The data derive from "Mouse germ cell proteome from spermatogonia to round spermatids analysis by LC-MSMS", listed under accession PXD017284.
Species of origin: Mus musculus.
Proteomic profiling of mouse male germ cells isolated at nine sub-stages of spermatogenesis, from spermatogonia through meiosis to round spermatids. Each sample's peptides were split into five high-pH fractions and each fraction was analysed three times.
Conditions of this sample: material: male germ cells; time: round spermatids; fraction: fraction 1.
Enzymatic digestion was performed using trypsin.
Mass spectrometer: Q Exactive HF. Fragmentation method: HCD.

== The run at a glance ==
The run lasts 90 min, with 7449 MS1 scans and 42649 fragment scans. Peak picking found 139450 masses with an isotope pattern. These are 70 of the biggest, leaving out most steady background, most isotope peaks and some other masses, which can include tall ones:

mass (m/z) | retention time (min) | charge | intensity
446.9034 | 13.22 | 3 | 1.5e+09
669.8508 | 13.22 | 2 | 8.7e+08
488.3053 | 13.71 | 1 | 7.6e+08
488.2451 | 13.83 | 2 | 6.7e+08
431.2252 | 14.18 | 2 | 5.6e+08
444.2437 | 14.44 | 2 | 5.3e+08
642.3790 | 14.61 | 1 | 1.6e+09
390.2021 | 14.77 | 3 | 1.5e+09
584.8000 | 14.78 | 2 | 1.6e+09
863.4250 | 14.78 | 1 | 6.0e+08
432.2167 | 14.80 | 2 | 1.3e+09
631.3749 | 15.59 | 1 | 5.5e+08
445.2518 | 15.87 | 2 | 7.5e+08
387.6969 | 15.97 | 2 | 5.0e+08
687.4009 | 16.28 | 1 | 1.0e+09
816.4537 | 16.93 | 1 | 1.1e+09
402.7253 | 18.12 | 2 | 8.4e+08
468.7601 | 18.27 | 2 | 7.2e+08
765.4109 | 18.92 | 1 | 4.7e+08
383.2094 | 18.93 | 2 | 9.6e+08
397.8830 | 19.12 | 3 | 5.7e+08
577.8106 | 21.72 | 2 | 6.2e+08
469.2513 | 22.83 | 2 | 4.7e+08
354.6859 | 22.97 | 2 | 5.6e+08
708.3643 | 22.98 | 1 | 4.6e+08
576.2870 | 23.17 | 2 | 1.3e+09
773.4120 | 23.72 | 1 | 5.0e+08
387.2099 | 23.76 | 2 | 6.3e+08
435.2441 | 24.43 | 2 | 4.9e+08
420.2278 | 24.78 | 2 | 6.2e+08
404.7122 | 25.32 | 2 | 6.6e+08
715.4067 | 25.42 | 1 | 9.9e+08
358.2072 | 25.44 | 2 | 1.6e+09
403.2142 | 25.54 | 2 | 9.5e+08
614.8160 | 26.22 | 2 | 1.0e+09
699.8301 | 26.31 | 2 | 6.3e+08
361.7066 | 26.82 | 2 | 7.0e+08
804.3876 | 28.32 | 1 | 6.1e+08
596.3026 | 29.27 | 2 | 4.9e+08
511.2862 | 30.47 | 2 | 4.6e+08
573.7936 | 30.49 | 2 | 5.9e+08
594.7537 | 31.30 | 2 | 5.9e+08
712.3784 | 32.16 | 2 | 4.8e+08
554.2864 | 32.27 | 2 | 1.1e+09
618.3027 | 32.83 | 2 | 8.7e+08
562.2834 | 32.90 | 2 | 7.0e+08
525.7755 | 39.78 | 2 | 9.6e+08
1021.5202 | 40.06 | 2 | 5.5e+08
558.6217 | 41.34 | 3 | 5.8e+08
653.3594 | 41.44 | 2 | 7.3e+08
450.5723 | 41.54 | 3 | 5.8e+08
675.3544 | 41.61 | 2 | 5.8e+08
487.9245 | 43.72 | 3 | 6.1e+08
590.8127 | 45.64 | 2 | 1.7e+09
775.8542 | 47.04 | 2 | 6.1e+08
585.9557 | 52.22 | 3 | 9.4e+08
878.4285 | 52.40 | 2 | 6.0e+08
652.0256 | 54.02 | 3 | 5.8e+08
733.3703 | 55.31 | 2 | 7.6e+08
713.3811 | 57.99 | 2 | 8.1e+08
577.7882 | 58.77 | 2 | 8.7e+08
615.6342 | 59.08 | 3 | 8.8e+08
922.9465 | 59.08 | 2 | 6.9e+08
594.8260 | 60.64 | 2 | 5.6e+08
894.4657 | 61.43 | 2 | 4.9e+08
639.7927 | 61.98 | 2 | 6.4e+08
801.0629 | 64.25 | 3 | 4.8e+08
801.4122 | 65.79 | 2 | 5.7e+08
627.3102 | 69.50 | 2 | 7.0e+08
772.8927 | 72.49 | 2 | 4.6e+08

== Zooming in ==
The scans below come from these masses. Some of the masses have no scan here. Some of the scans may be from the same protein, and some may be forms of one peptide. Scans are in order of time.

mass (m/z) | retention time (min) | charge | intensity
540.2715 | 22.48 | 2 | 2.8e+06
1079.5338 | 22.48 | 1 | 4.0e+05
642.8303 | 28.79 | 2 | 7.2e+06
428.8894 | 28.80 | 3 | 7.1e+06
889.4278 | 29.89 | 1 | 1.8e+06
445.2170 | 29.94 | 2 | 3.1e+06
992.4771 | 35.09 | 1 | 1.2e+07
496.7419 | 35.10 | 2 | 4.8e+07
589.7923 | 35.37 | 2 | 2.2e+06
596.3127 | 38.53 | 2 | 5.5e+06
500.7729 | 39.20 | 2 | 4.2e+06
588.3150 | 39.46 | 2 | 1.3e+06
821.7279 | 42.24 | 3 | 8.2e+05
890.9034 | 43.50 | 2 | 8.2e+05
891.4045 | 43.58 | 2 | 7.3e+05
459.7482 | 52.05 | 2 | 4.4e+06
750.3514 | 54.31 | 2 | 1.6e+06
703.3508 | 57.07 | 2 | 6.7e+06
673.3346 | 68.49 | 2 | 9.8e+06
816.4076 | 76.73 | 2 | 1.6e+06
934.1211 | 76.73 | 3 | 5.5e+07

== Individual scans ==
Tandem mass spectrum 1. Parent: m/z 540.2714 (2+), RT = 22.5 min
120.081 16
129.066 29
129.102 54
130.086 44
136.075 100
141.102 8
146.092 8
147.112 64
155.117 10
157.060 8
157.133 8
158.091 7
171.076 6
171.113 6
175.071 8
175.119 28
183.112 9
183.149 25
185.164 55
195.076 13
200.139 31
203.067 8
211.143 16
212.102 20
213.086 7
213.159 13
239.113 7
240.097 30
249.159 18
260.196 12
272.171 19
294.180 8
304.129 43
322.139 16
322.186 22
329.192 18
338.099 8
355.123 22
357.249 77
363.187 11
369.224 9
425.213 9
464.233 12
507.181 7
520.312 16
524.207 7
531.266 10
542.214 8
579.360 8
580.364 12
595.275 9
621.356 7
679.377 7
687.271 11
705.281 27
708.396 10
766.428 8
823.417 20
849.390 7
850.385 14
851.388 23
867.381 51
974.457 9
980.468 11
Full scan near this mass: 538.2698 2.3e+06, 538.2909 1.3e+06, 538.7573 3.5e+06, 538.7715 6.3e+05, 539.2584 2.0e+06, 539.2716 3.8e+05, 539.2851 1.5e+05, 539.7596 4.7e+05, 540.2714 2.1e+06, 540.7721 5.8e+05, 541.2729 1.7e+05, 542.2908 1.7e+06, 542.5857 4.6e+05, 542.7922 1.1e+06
Peptide: VLGSQMTSEK
Chance of being right: 95%
Other candidates: none close
From: Rho GTPase-activating protein 19 (Arhgap19, Q8BRH3)
Matched peaks: 129.10 [y(1)-H2O], 130.09 [y(1)-NH3], 147.11 [y(1)], 185.16 [a(2)], 213.16 [b(2)], 363.19 [y(3)], 464.23 [y(4)], 531.27 [precursor-H2O²⁺], 595.28 [y(5)], 867.38 [y(8)], 980.47 [y(9)]
Likely interfering peptide: QQDSTYPIK [z=2] - 260.20 [y(2)], 357.25 [y(3)], 520.31 [y(4)], 621.36 [y(5)], 708.40 [y(6)], 823.42 [y(7)]

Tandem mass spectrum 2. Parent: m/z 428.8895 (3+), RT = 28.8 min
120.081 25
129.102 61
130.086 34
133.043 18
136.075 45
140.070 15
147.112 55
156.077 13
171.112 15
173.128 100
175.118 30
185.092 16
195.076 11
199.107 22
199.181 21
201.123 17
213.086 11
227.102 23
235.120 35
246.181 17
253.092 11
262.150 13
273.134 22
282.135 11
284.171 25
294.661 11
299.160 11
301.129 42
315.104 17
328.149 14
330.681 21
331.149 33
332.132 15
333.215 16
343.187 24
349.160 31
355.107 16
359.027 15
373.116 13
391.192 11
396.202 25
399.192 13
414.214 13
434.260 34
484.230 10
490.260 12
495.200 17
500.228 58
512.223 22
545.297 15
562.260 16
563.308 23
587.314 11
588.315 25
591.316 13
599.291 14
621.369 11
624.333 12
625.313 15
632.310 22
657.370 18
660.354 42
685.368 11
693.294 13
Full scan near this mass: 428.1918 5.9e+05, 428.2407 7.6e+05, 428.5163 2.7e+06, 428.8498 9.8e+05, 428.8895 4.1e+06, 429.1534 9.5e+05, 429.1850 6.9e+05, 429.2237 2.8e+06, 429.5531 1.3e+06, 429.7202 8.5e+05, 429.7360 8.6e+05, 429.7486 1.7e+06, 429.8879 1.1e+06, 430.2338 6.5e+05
Peptide: NPHYLPETSVK
Chance of being right: 99%
Other candidates: none close
From: Dynein axonemal heavy chain 7 (Dnah7a, E9Q0T8)
Matched peaks: 129.10 [y(1)-H2O], 130.09 [y(1)-NH3], 136.08 [imm. Y], 147.11 [y(1)], 195.08 [b(2)-NH3], 246.18 [y(2)], 328.15 [internal PET], 330.68 [y(6)²⁺], 331.15 [b(3)-H2O], 332.13 [b(3)-NH3], 333.22 [y(3)], 349.16 [b(3)], 414.21 [internal HYL], 434.26 [y(4)], 484.23 [a(4)], 495.20 [b(4)-NH3], 512.22 [b(4)], 545.30 [y(5)-H2O], 563.31 [y(5)], 625.31 [b(5)], 660.35 [y(6)]

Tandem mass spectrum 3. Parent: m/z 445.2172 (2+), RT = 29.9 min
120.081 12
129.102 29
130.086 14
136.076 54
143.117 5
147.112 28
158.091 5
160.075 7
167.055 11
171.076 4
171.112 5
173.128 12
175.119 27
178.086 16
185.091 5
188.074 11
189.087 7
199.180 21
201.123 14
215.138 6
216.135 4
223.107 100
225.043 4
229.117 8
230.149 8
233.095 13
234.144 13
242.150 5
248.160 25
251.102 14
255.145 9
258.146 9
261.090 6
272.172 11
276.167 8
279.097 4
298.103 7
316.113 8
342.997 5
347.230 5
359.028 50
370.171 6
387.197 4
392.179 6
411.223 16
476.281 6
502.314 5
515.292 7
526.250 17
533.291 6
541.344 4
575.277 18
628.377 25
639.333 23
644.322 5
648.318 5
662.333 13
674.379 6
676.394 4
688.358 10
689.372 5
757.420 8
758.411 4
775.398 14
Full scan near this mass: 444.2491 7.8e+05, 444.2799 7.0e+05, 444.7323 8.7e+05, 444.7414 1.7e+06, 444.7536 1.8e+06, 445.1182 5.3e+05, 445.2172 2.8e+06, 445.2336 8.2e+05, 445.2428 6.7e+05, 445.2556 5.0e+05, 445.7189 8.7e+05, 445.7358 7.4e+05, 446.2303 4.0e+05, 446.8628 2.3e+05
Peptide: SYIDYTK
Chance of being right: 98%
Other candidates: none close
From: Dynein axonemal heavy chain 7 (Dnah7a, E9Q0T8)
Matched peaks: 129.10 [y(1)-H2O], 130.09 [y(1)-NH3], 136.08 [imm. Y], 147.11 [y(1)], 223.11 [a(2)], 230.15 [y(2)-H2O], 233.10 [b(2)-H2O], 248.16 [y(2)], 251.10 [b(2)], 392.18 [internal YID], 411.22 [y(3)], 526.25 [y(4)], 639.33 [y(5)]

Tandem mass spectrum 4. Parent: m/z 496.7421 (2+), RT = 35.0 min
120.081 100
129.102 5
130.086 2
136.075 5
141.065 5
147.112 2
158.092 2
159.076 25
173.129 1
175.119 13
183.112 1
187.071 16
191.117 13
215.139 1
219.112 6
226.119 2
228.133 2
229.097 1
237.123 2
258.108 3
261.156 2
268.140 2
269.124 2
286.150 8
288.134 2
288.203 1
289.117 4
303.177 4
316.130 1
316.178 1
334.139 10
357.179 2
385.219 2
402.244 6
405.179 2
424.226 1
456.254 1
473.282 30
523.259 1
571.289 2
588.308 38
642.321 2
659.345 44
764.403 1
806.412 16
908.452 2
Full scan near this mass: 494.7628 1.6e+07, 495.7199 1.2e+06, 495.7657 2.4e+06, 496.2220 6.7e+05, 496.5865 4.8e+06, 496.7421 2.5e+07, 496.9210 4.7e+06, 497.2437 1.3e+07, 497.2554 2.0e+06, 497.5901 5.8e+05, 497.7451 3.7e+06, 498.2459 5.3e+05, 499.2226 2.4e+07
Peptide: DAFADAVQR
Chance of being right: 99%
Other candidates: none close
From: Far upstream element-binding protein 2 (Khsrp, Q3U0V1)
Matched peaks: 120.08 [imm. F], 158.09 [y(1)-NH3], 159.08 [a(2)], 175.12 [y(1)], 187.07 [b(2)], 191.12 [internal AF-CO], 219.11 [internal AF], 228.13 [internal VQ], 258.11 [internal ADA], 286.15 [y(2)-NH3], 303.18 [y(2)], 316.13 [b(3)-H2O], 334.14 [b(3)], 357.18 [internal ADAV], 385.22 [y(3)-NH3], 402.24 [y(3)], 405.18 [b(4)], 456.25 [y(4)-NH3], 473.28 [y(4)], 588.31 [y(5)], 642.32 [y(6)-NH3], 659.35 [y(6)], 806.41 [y(7)]

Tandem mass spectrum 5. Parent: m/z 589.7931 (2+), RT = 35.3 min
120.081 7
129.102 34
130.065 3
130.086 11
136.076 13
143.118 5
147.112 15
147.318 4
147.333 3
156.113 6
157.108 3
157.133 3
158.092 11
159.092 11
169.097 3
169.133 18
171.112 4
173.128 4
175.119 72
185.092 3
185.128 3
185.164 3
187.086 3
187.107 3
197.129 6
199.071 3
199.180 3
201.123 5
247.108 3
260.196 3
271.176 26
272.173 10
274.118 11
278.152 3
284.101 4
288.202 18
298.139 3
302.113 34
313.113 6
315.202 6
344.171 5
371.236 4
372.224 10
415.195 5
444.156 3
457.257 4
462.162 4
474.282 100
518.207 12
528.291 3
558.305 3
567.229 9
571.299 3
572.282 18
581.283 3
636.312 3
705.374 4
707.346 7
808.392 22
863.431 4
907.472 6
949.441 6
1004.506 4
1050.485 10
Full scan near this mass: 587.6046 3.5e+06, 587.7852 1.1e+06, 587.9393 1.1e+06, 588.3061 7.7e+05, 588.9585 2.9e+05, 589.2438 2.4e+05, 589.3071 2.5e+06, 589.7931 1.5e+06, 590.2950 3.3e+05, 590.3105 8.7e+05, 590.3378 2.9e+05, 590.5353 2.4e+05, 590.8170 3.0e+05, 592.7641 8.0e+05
Peptide: KTEDFWGPAK
Chance of being right: 90%
Other candidates: none close
From: Dynein axonemal heavy chain 7 (Dnah7a, E9Q0T8)
Matched peaks: 120.08 [imm. F], 129.10 [y(1)-H2O], 130.09 [y(1)-NH3], 147.11 [y(1)], 159.09 [imm. W], 201.12 [y(2)-NH3], 315.20 [y(3)], 372.22 [y(4)], 558.31 [y(5)], 581.28 [precursor-NH3²⁺], 705.37 [y(6)], 949.44 [y(8)], 1050.49 [y(9)]

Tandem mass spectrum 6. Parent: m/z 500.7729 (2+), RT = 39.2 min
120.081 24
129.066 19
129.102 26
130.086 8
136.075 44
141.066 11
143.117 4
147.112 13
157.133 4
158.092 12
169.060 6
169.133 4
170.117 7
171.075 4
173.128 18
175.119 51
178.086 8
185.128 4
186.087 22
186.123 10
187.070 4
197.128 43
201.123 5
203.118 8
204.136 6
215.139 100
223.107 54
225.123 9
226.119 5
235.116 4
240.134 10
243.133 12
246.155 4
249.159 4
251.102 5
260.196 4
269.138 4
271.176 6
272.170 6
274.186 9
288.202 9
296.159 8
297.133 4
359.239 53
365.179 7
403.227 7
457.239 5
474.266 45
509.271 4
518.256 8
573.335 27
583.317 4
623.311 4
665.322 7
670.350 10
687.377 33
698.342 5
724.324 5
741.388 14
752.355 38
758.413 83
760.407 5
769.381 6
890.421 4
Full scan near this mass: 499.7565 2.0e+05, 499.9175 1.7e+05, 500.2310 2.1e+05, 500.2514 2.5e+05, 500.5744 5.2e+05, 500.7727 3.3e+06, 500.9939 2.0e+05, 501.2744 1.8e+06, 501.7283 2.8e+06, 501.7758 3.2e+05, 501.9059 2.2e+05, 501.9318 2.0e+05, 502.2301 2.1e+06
Peptide: EIANVDALR
Chance of being right: 99%
Other candidates: none close
From: Dynein axonemal heavy chain 7 (Dnah7a, E9Q0T8)
Matched peaks: 157.13 [internal IA-CO], 158.09 [y(1)-NH3], 175.12 [y(1)], 185.13 [internal IA], 186.09 [internal AN], 187.07 [internal DA], 215.14 [a(2)], 225.12 [b(2)-H2O], 243.13 [b(2)], 271.18 [y(2)-NH3], 288.20 [y(2)], 296.16 [b(3)-H2O], 359.24 [y(3)], 457.24 [y(4)-NH3], 474.27 [y(4)], 509.27 [b(5)-H2O], 573.34 [y(5)], 670.35 [y(6)-NH3], 687.38 [y(6)], 741.39 [y(7)-NH3], 758.41 [y(7)]
Likely interfering peptide: SYSFDEVR [z=2] - 251.10 [b(2)], 274.19 [y(2)], 403.23 [y(3)], 518.26 [y(4)], 665.32 [y(5)], 752.36 [y(6)]

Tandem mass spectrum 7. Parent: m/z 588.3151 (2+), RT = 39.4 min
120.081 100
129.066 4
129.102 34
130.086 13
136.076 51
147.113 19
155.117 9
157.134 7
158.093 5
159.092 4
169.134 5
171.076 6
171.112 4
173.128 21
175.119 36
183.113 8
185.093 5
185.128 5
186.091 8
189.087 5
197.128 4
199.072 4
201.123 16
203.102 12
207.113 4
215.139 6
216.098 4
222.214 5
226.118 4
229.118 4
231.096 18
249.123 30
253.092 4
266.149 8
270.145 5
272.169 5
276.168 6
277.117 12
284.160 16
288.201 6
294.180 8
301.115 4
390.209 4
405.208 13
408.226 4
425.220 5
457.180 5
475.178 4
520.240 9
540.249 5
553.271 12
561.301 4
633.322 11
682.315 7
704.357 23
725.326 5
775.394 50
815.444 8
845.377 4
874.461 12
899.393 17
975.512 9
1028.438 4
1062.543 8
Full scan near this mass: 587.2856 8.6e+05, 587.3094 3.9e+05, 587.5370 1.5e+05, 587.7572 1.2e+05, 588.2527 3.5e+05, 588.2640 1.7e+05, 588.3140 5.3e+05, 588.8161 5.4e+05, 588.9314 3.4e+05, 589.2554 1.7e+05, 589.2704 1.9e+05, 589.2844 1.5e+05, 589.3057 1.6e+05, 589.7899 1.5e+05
Peptide: LSTVAALDTER
Chance of being right: 99%
Other candidates: none close
From: Kelch domain-containing protein 9 (Klhdc9, Q3USL1)
Matched peaks: 158.09 [y(1)-NH3], 173.13 [a(2)], 175.12 [y(1)], 183.11 [b(2)-H2O], 201.12 [b(2)], 284.16 [b(3)-H2O], 405.21 [y(3)], 520.24 [y(4)], 633.32 [y(5)], 704.36 [y(6)], 775.39 [y(7)], 874.46 [y(8)], 975.51 [y(9)], 1062.54 [y(10)]
Likely interfering peptide: FESSGQDMFK [z=2] - 147.11 [y(1)], 277.12 [b(2)], 294.18 [y(2)], 425.22 [y(3)], 540.25 [y(4)], 725.33 [y(6)], 899.39 [y(8)], 1028.44 [y(9)]

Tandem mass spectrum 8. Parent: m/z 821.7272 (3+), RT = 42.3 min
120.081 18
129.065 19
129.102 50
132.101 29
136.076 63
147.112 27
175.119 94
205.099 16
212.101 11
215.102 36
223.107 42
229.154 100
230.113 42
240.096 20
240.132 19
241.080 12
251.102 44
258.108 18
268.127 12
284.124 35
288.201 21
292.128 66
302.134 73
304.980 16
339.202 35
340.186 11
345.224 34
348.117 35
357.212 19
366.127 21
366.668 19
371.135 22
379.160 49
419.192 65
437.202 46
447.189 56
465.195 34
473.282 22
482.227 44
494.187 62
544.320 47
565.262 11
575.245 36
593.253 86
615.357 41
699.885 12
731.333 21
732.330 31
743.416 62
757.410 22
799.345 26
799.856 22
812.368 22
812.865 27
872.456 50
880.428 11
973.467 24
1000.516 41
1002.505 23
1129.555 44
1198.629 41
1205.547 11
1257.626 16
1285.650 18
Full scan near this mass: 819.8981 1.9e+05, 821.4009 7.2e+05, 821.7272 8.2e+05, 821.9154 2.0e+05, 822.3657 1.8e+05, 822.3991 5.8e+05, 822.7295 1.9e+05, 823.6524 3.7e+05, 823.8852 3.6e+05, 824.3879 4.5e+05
Peptide: no reliable match

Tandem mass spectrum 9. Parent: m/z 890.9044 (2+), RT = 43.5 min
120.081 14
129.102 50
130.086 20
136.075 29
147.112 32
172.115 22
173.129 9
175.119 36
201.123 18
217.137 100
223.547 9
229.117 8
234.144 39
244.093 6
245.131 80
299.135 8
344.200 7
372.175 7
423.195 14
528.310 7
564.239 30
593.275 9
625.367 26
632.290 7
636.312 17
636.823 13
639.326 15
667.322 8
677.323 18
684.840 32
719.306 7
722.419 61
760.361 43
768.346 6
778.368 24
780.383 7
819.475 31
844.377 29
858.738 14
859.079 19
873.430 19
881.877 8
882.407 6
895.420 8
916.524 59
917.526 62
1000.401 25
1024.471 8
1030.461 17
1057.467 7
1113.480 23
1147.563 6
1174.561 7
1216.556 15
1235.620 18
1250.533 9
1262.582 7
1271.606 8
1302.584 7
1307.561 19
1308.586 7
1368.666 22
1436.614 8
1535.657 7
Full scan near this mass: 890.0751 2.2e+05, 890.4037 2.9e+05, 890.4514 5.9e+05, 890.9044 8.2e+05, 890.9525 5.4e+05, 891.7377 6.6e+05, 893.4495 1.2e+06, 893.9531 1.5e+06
Peptide: MIVEGHLDEYNNMSK at M+1
Chance of being right: 99%
Other candidates: none close
From: Dynein axonemal heavy chain 7 (Dnah7a, E9Q0T8)
Matched peaks: 129.10 [y(1)-H2O], 130.09 [y(1)-NH3], 136.08 [imm. Y], 147.11 [y(1)], 217.14 [a(2)], 234.14 [y(2)], 245.13 [b(2)], 344.20 [b(3)], 423.20 [internal VEGH], 593.28 [y(5)], 639.33 [a(6)], 667.32 [b(6)], 768.35 [y(13)²⁺], 881.88 [precursor-NH3²⁺], 895.42 [b(8)], 1000.40 [y(8)], 1024.47 [b(9)], 1113.48 [y(9)], 1250.53 [y(10)], 1307.56 [y(11)], 1436.61 [y(12)], 1535.66 [y(13)]

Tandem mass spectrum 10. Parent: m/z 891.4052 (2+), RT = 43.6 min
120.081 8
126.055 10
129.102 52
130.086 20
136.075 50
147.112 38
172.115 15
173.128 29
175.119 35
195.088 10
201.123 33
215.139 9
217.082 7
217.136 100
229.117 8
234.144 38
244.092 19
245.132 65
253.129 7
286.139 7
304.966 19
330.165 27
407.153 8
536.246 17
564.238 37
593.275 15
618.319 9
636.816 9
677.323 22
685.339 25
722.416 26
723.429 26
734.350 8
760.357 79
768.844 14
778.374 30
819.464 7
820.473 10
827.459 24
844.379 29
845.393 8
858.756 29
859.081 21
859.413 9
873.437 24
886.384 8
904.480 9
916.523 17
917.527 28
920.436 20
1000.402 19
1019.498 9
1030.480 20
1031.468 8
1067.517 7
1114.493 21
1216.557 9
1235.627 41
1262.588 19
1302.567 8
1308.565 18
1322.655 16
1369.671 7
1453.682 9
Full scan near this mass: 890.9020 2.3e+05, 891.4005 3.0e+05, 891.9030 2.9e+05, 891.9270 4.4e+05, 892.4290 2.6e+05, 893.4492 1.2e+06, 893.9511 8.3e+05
Peptide: MIVEGHLDEYNNMSK at M+2
Chance of being right: 65%
Other candidates: none close
From: Dynein axonemal heavy chain 7 (Dnah7a, E9Q0T8), if the peptide is right
Matched peaks: 129.10 [y(1)-H2O], 130.09 [y(1)-NH3], 136.08 [imm. Y], 147.11 [y(1)], 217.14 [a(2)], 234.14 [y(2)], 245.13 [b(2)], 286.14 [internal VEG], 407.15 [internal EYN], 593.28 [y(5)], 1000.40 [y(8)]

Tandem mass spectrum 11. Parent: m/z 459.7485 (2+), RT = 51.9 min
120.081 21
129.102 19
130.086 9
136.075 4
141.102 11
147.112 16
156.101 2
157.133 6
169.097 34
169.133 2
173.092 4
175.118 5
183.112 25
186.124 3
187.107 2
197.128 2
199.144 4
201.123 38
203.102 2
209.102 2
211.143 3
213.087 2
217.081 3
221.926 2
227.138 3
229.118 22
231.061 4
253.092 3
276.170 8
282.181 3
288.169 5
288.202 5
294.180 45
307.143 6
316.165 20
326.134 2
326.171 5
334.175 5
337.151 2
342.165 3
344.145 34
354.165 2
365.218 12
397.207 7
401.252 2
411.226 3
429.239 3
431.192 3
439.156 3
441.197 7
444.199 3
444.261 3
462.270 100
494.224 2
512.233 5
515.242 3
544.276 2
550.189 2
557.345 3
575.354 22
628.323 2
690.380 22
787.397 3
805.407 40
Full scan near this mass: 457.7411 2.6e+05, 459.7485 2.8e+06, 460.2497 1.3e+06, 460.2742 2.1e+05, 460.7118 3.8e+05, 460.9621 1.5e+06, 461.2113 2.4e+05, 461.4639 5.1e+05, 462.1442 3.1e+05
Peptide: LDDLPAFK
Chance of being right: 99%
Other candidates: none close
From: Dynein axonemal heavy chain 7 (Dnah7a, E9Q0T8)
Matched peaks: 120.08 [imm. F], 129.10 [y(1)-H2O], 130.09 [y(1)-NH3], 141.10 [internal PA-CO], 147.11 [y(1)], 169.10 [internal PA], 201.12 [a(2)], 211.14 [internal LP], 229.12 [b(2)], 231.06 [internal DD], 276.17 [y(2)-H2O], 282.18 [internal LPA], 294.18 [y(2)], 316.17 [internal PAF], 326.13 [b(3)-H2O], 326.17 [internal DLP], 344.15 [b(3)], 365.22 [y(3)], 397.21 [internal DLPA], 441.20 [internal DDLP], 444.26 [y(4)-H2O], 462.27 [y(4)], 575.35 [y(5)], 690.38 [y(6)], 787.40 [y(7)-H2O], 805.41 [y(7)]

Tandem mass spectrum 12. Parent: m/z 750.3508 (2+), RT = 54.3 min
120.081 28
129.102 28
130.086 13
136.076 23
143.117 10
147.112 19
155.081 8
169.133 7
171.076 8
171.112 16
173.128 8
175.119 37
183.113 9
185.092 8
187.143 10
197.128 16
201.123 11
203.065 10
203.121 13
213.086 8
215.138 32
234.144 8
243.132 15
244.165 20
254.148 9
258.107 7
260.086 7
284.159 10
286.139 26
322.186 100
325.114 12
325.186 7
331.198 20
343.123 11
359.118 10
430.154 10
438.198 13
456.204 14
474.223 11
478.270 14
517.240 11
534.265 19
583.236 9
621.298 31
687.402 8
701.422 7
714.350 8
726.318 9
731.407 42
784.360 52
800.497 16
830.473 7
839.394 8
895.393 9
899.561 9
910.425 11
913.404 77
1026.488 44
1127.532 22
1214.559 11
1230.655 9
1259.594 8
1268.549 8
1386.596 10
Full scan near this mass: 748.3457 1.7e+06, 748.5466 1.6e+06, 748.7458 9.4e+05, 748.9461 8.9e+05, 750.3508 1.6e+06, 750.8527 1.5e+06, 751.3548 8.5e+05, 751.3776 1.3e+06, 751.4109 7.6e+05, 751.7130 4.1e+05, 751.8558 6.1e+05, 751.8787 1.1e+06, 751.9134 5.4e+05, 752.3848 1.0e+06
Peptide: LGDSTIEYSPDFR
Chance of being right: 99%
Other candidates: none close
From: Dynein axonemal heavy chain 7 (Dnah7a, E9Q0T8)
Matched peaks: 120.08 [imm. F], 136.08 [imm. Y], 143.12 [a(2)], 171.11 [b(2)], 175.12 [y(1)], 185.09 [internal SP], 187.14 [internal TI-CO], 197.13 [internal TI-H2O], 203.07 [internal DS], 213.09 [internal PD], 215.14 [internal TI], 243.13 [internal IE], 260.09 [internal GDS], 286.14 [b(3)], 322.19 [y(2)], 456.20 [b(5)-H2O], 474.22 [b(5)], 517.24 [y(4)-NH3], 534.27 [y(4)], 621.30 [y(5)], 784.36 [y(6)], 895.39 [y(7)-H2O], 913.40 [y(7)], 1026.49 [y(8)], 1127.53 [y(9)], 1214.56 [y(10)]

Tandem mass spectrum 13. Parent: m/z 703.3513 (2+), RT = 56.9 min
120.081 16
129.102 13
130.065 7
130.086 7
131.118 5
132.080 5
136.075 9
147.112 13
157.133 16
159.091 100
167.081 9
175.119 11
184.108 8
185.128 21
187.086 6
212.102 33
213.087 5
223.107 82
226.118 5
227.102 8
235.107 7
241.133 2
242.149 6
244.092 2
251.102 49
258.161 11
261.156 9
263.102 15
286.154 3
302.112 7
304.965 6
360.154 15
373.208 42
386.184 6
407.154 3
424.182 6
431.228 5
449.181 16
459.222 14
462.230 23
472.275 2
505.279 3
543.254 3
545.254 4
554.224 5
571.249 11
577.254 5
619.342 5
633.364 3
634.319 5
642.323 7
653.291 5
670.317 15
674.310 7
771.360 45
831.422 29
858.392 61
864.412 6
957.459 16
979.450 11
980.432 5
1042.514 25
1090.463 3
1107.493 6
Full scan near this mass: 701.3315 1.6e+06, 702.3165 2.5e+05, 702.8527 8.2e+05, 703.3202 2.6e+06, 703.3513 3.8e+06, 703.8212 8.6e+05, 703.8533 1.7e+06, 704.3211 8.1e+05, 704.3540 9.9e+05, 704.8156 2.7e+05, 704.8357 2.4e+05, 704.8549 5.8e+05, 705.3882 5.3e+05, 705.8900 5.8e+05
Peptide: SYIPNPDFVPEK
Chance of being right: 99%
Other candidates: none close
From: Dynein axonemal heavy chain 7 (Dnah7a, E9Q0T8)
Matched peaks: 120.08 [imm. F], 129.10 [y(1)-H2O], 130.09 [y(1)-NH3], 136.08 [imm. Y], 147.11 [y(1)], 223.11 [a(2)], 251.10 [b(2)], 360.15 [internal PDF], 373.21 [y(3)], 424.18 [internal PNPD], 459.22 [internal PDFV], 472.28 [y(4)], 571.25 [internal PNPDF], 619.34 [y(5)], 670.32 [internal PNPDFV], 831.42 [y(7)], 1042.51 [y(9)]
Likely interfering peptide: FDWVSPPDGTER [z=2] - 175.12 [y(1)], 263.10 [b(2)], 449.18 [b(3)], 462.23 [y(4)], 577.25 [y(5)], 674.31 [y(6)], 771.36 [y(7)], 858.39 [y(8)], 957.46 [y(9)]

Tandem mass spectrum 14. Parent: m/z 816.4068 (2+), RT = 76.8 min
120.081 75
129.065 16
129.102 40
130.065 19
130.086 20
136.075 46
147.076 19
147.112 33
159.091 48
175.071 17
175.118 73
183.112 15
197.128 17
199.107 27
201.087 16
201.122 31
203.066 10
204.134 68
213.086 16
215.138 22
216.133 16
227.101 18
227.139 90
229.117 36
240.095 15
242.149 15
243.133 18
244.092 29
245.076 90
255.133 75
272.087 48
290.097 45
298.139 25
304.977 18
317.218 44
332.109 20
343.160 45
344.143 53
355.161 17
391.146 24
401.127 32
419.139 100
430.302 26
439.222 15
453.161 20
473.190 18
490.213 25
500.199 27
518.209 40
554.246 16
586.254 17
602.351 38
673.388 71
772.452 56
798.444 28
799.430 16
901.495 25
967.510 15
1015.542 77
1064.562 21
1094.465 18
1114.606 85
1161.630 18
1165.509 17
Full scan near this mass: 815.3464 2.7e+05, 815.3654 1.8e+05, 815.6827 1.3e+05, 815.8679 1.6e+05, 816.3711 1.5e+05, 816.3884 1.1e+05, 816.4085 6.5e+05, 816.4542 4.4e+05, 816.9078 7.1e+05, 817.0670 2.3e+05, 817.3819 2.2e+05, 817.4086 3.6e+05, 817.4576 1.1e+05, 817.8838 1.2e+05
Peptide: SSDEVVNEVAGDILGK
Chance of being right: 99%
Other candidates: none close
From: Dynein axonemal heavy chain 7 (Dnah7a, E9Q0T8)
Matched peaks: 129.10 [y(1)-H2O], 130.09 [y(1)-NH3], 147.08 [a(2)], 147.11 [y(1)], 175.07 [b(2)], 204.13 [y(2)], 244.09 [internal AGD], 272.09 [b(3)-H2O], 290.10 [b(3)], 317.22 [y(3)], 332.11 [internal SDE], 343.16 [internal VNE], 344.14 [internal DEV], 391.15 [a(4)], 401.13 [b(4)-H2O], 419.14 [b(4)], 430.30 [y(4)], 490.21 [a(5)], 500.20 [b(5)-H2O], 518.21 [b(5)], 602.35 [y(6)], 673.39 [y(7)], 772.45 [y(8)], 901.50 [y(9)], 1015.54 [y(10)], 1114.61 [y(11)]

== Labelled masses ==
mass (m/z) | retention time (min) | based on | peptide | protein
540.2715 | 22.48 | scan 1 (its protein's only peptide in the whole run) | VLGSQMTSEK | Arhgap19 (rests on one peptide)
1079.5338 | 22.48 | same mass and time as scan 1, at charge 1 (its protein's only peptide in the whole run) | VLGSQMTSEK | Arhgap19 (rests on one peptide)
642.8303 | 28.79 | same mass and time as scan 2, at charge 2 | NPHYLPETSVK | Dnah7a
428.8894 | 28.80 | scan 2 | NPHYLPETSVK | Dnah7a
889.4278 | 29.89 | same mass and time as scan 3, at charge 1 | SYIDYTK | Dnah7a
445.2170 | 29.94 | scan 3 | SYIDYTK | Dnah7a
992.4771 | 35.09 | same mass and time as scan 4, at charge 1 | DAFADAVQR | Khsrp
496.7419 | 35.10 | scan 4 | DAFADAVQR | Khsrp
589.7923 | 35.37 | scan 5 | KTEDFWGPAK | Dnah7a
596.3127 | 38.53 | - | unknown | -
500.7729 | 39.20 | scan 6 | EIANVDALR | Dnah7a
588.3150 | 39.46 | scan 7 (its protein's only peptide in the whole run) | LSTVAALDTER | Klhdc9 (rests on one peptide)
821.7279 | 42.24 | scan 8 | unknown | -
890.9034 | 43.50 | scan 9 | MIVEGHLDEYNNMSK at M+1 | Dnah7a
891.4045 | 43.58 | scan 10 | MIVEGHLDEYNNMSK at M+2 (uncertain) | Dnah7a, if the peptide is right
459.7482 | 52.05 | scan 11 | LDDLPAFK | Dnah7a
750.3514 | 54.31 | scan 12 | LGDSTIEYSPDFR | Dnah7a
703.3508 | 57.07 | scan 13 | SYIPNPDFVPEK | Dnah7a
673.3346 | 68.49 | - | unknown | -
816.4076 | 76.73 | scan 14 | SSDEVVNEVAGDILGK | Dnah7a
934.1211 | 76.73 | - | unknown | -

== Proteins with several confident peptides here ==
- Scans 2, 3, 5, 6, 9, 11, 12, 13 and 14: 9 peptides of Dynein axonemal heavy chain 7 (Dnah7a, E9Q0T8). These scans cover residues 2285-2308, 2731-2740, 2771-2782, 3066-3078, 3087-3097, 3334-3341, 3691-3697 and 3744-3759 of its 4024 residues. Scan 10 may belong here too.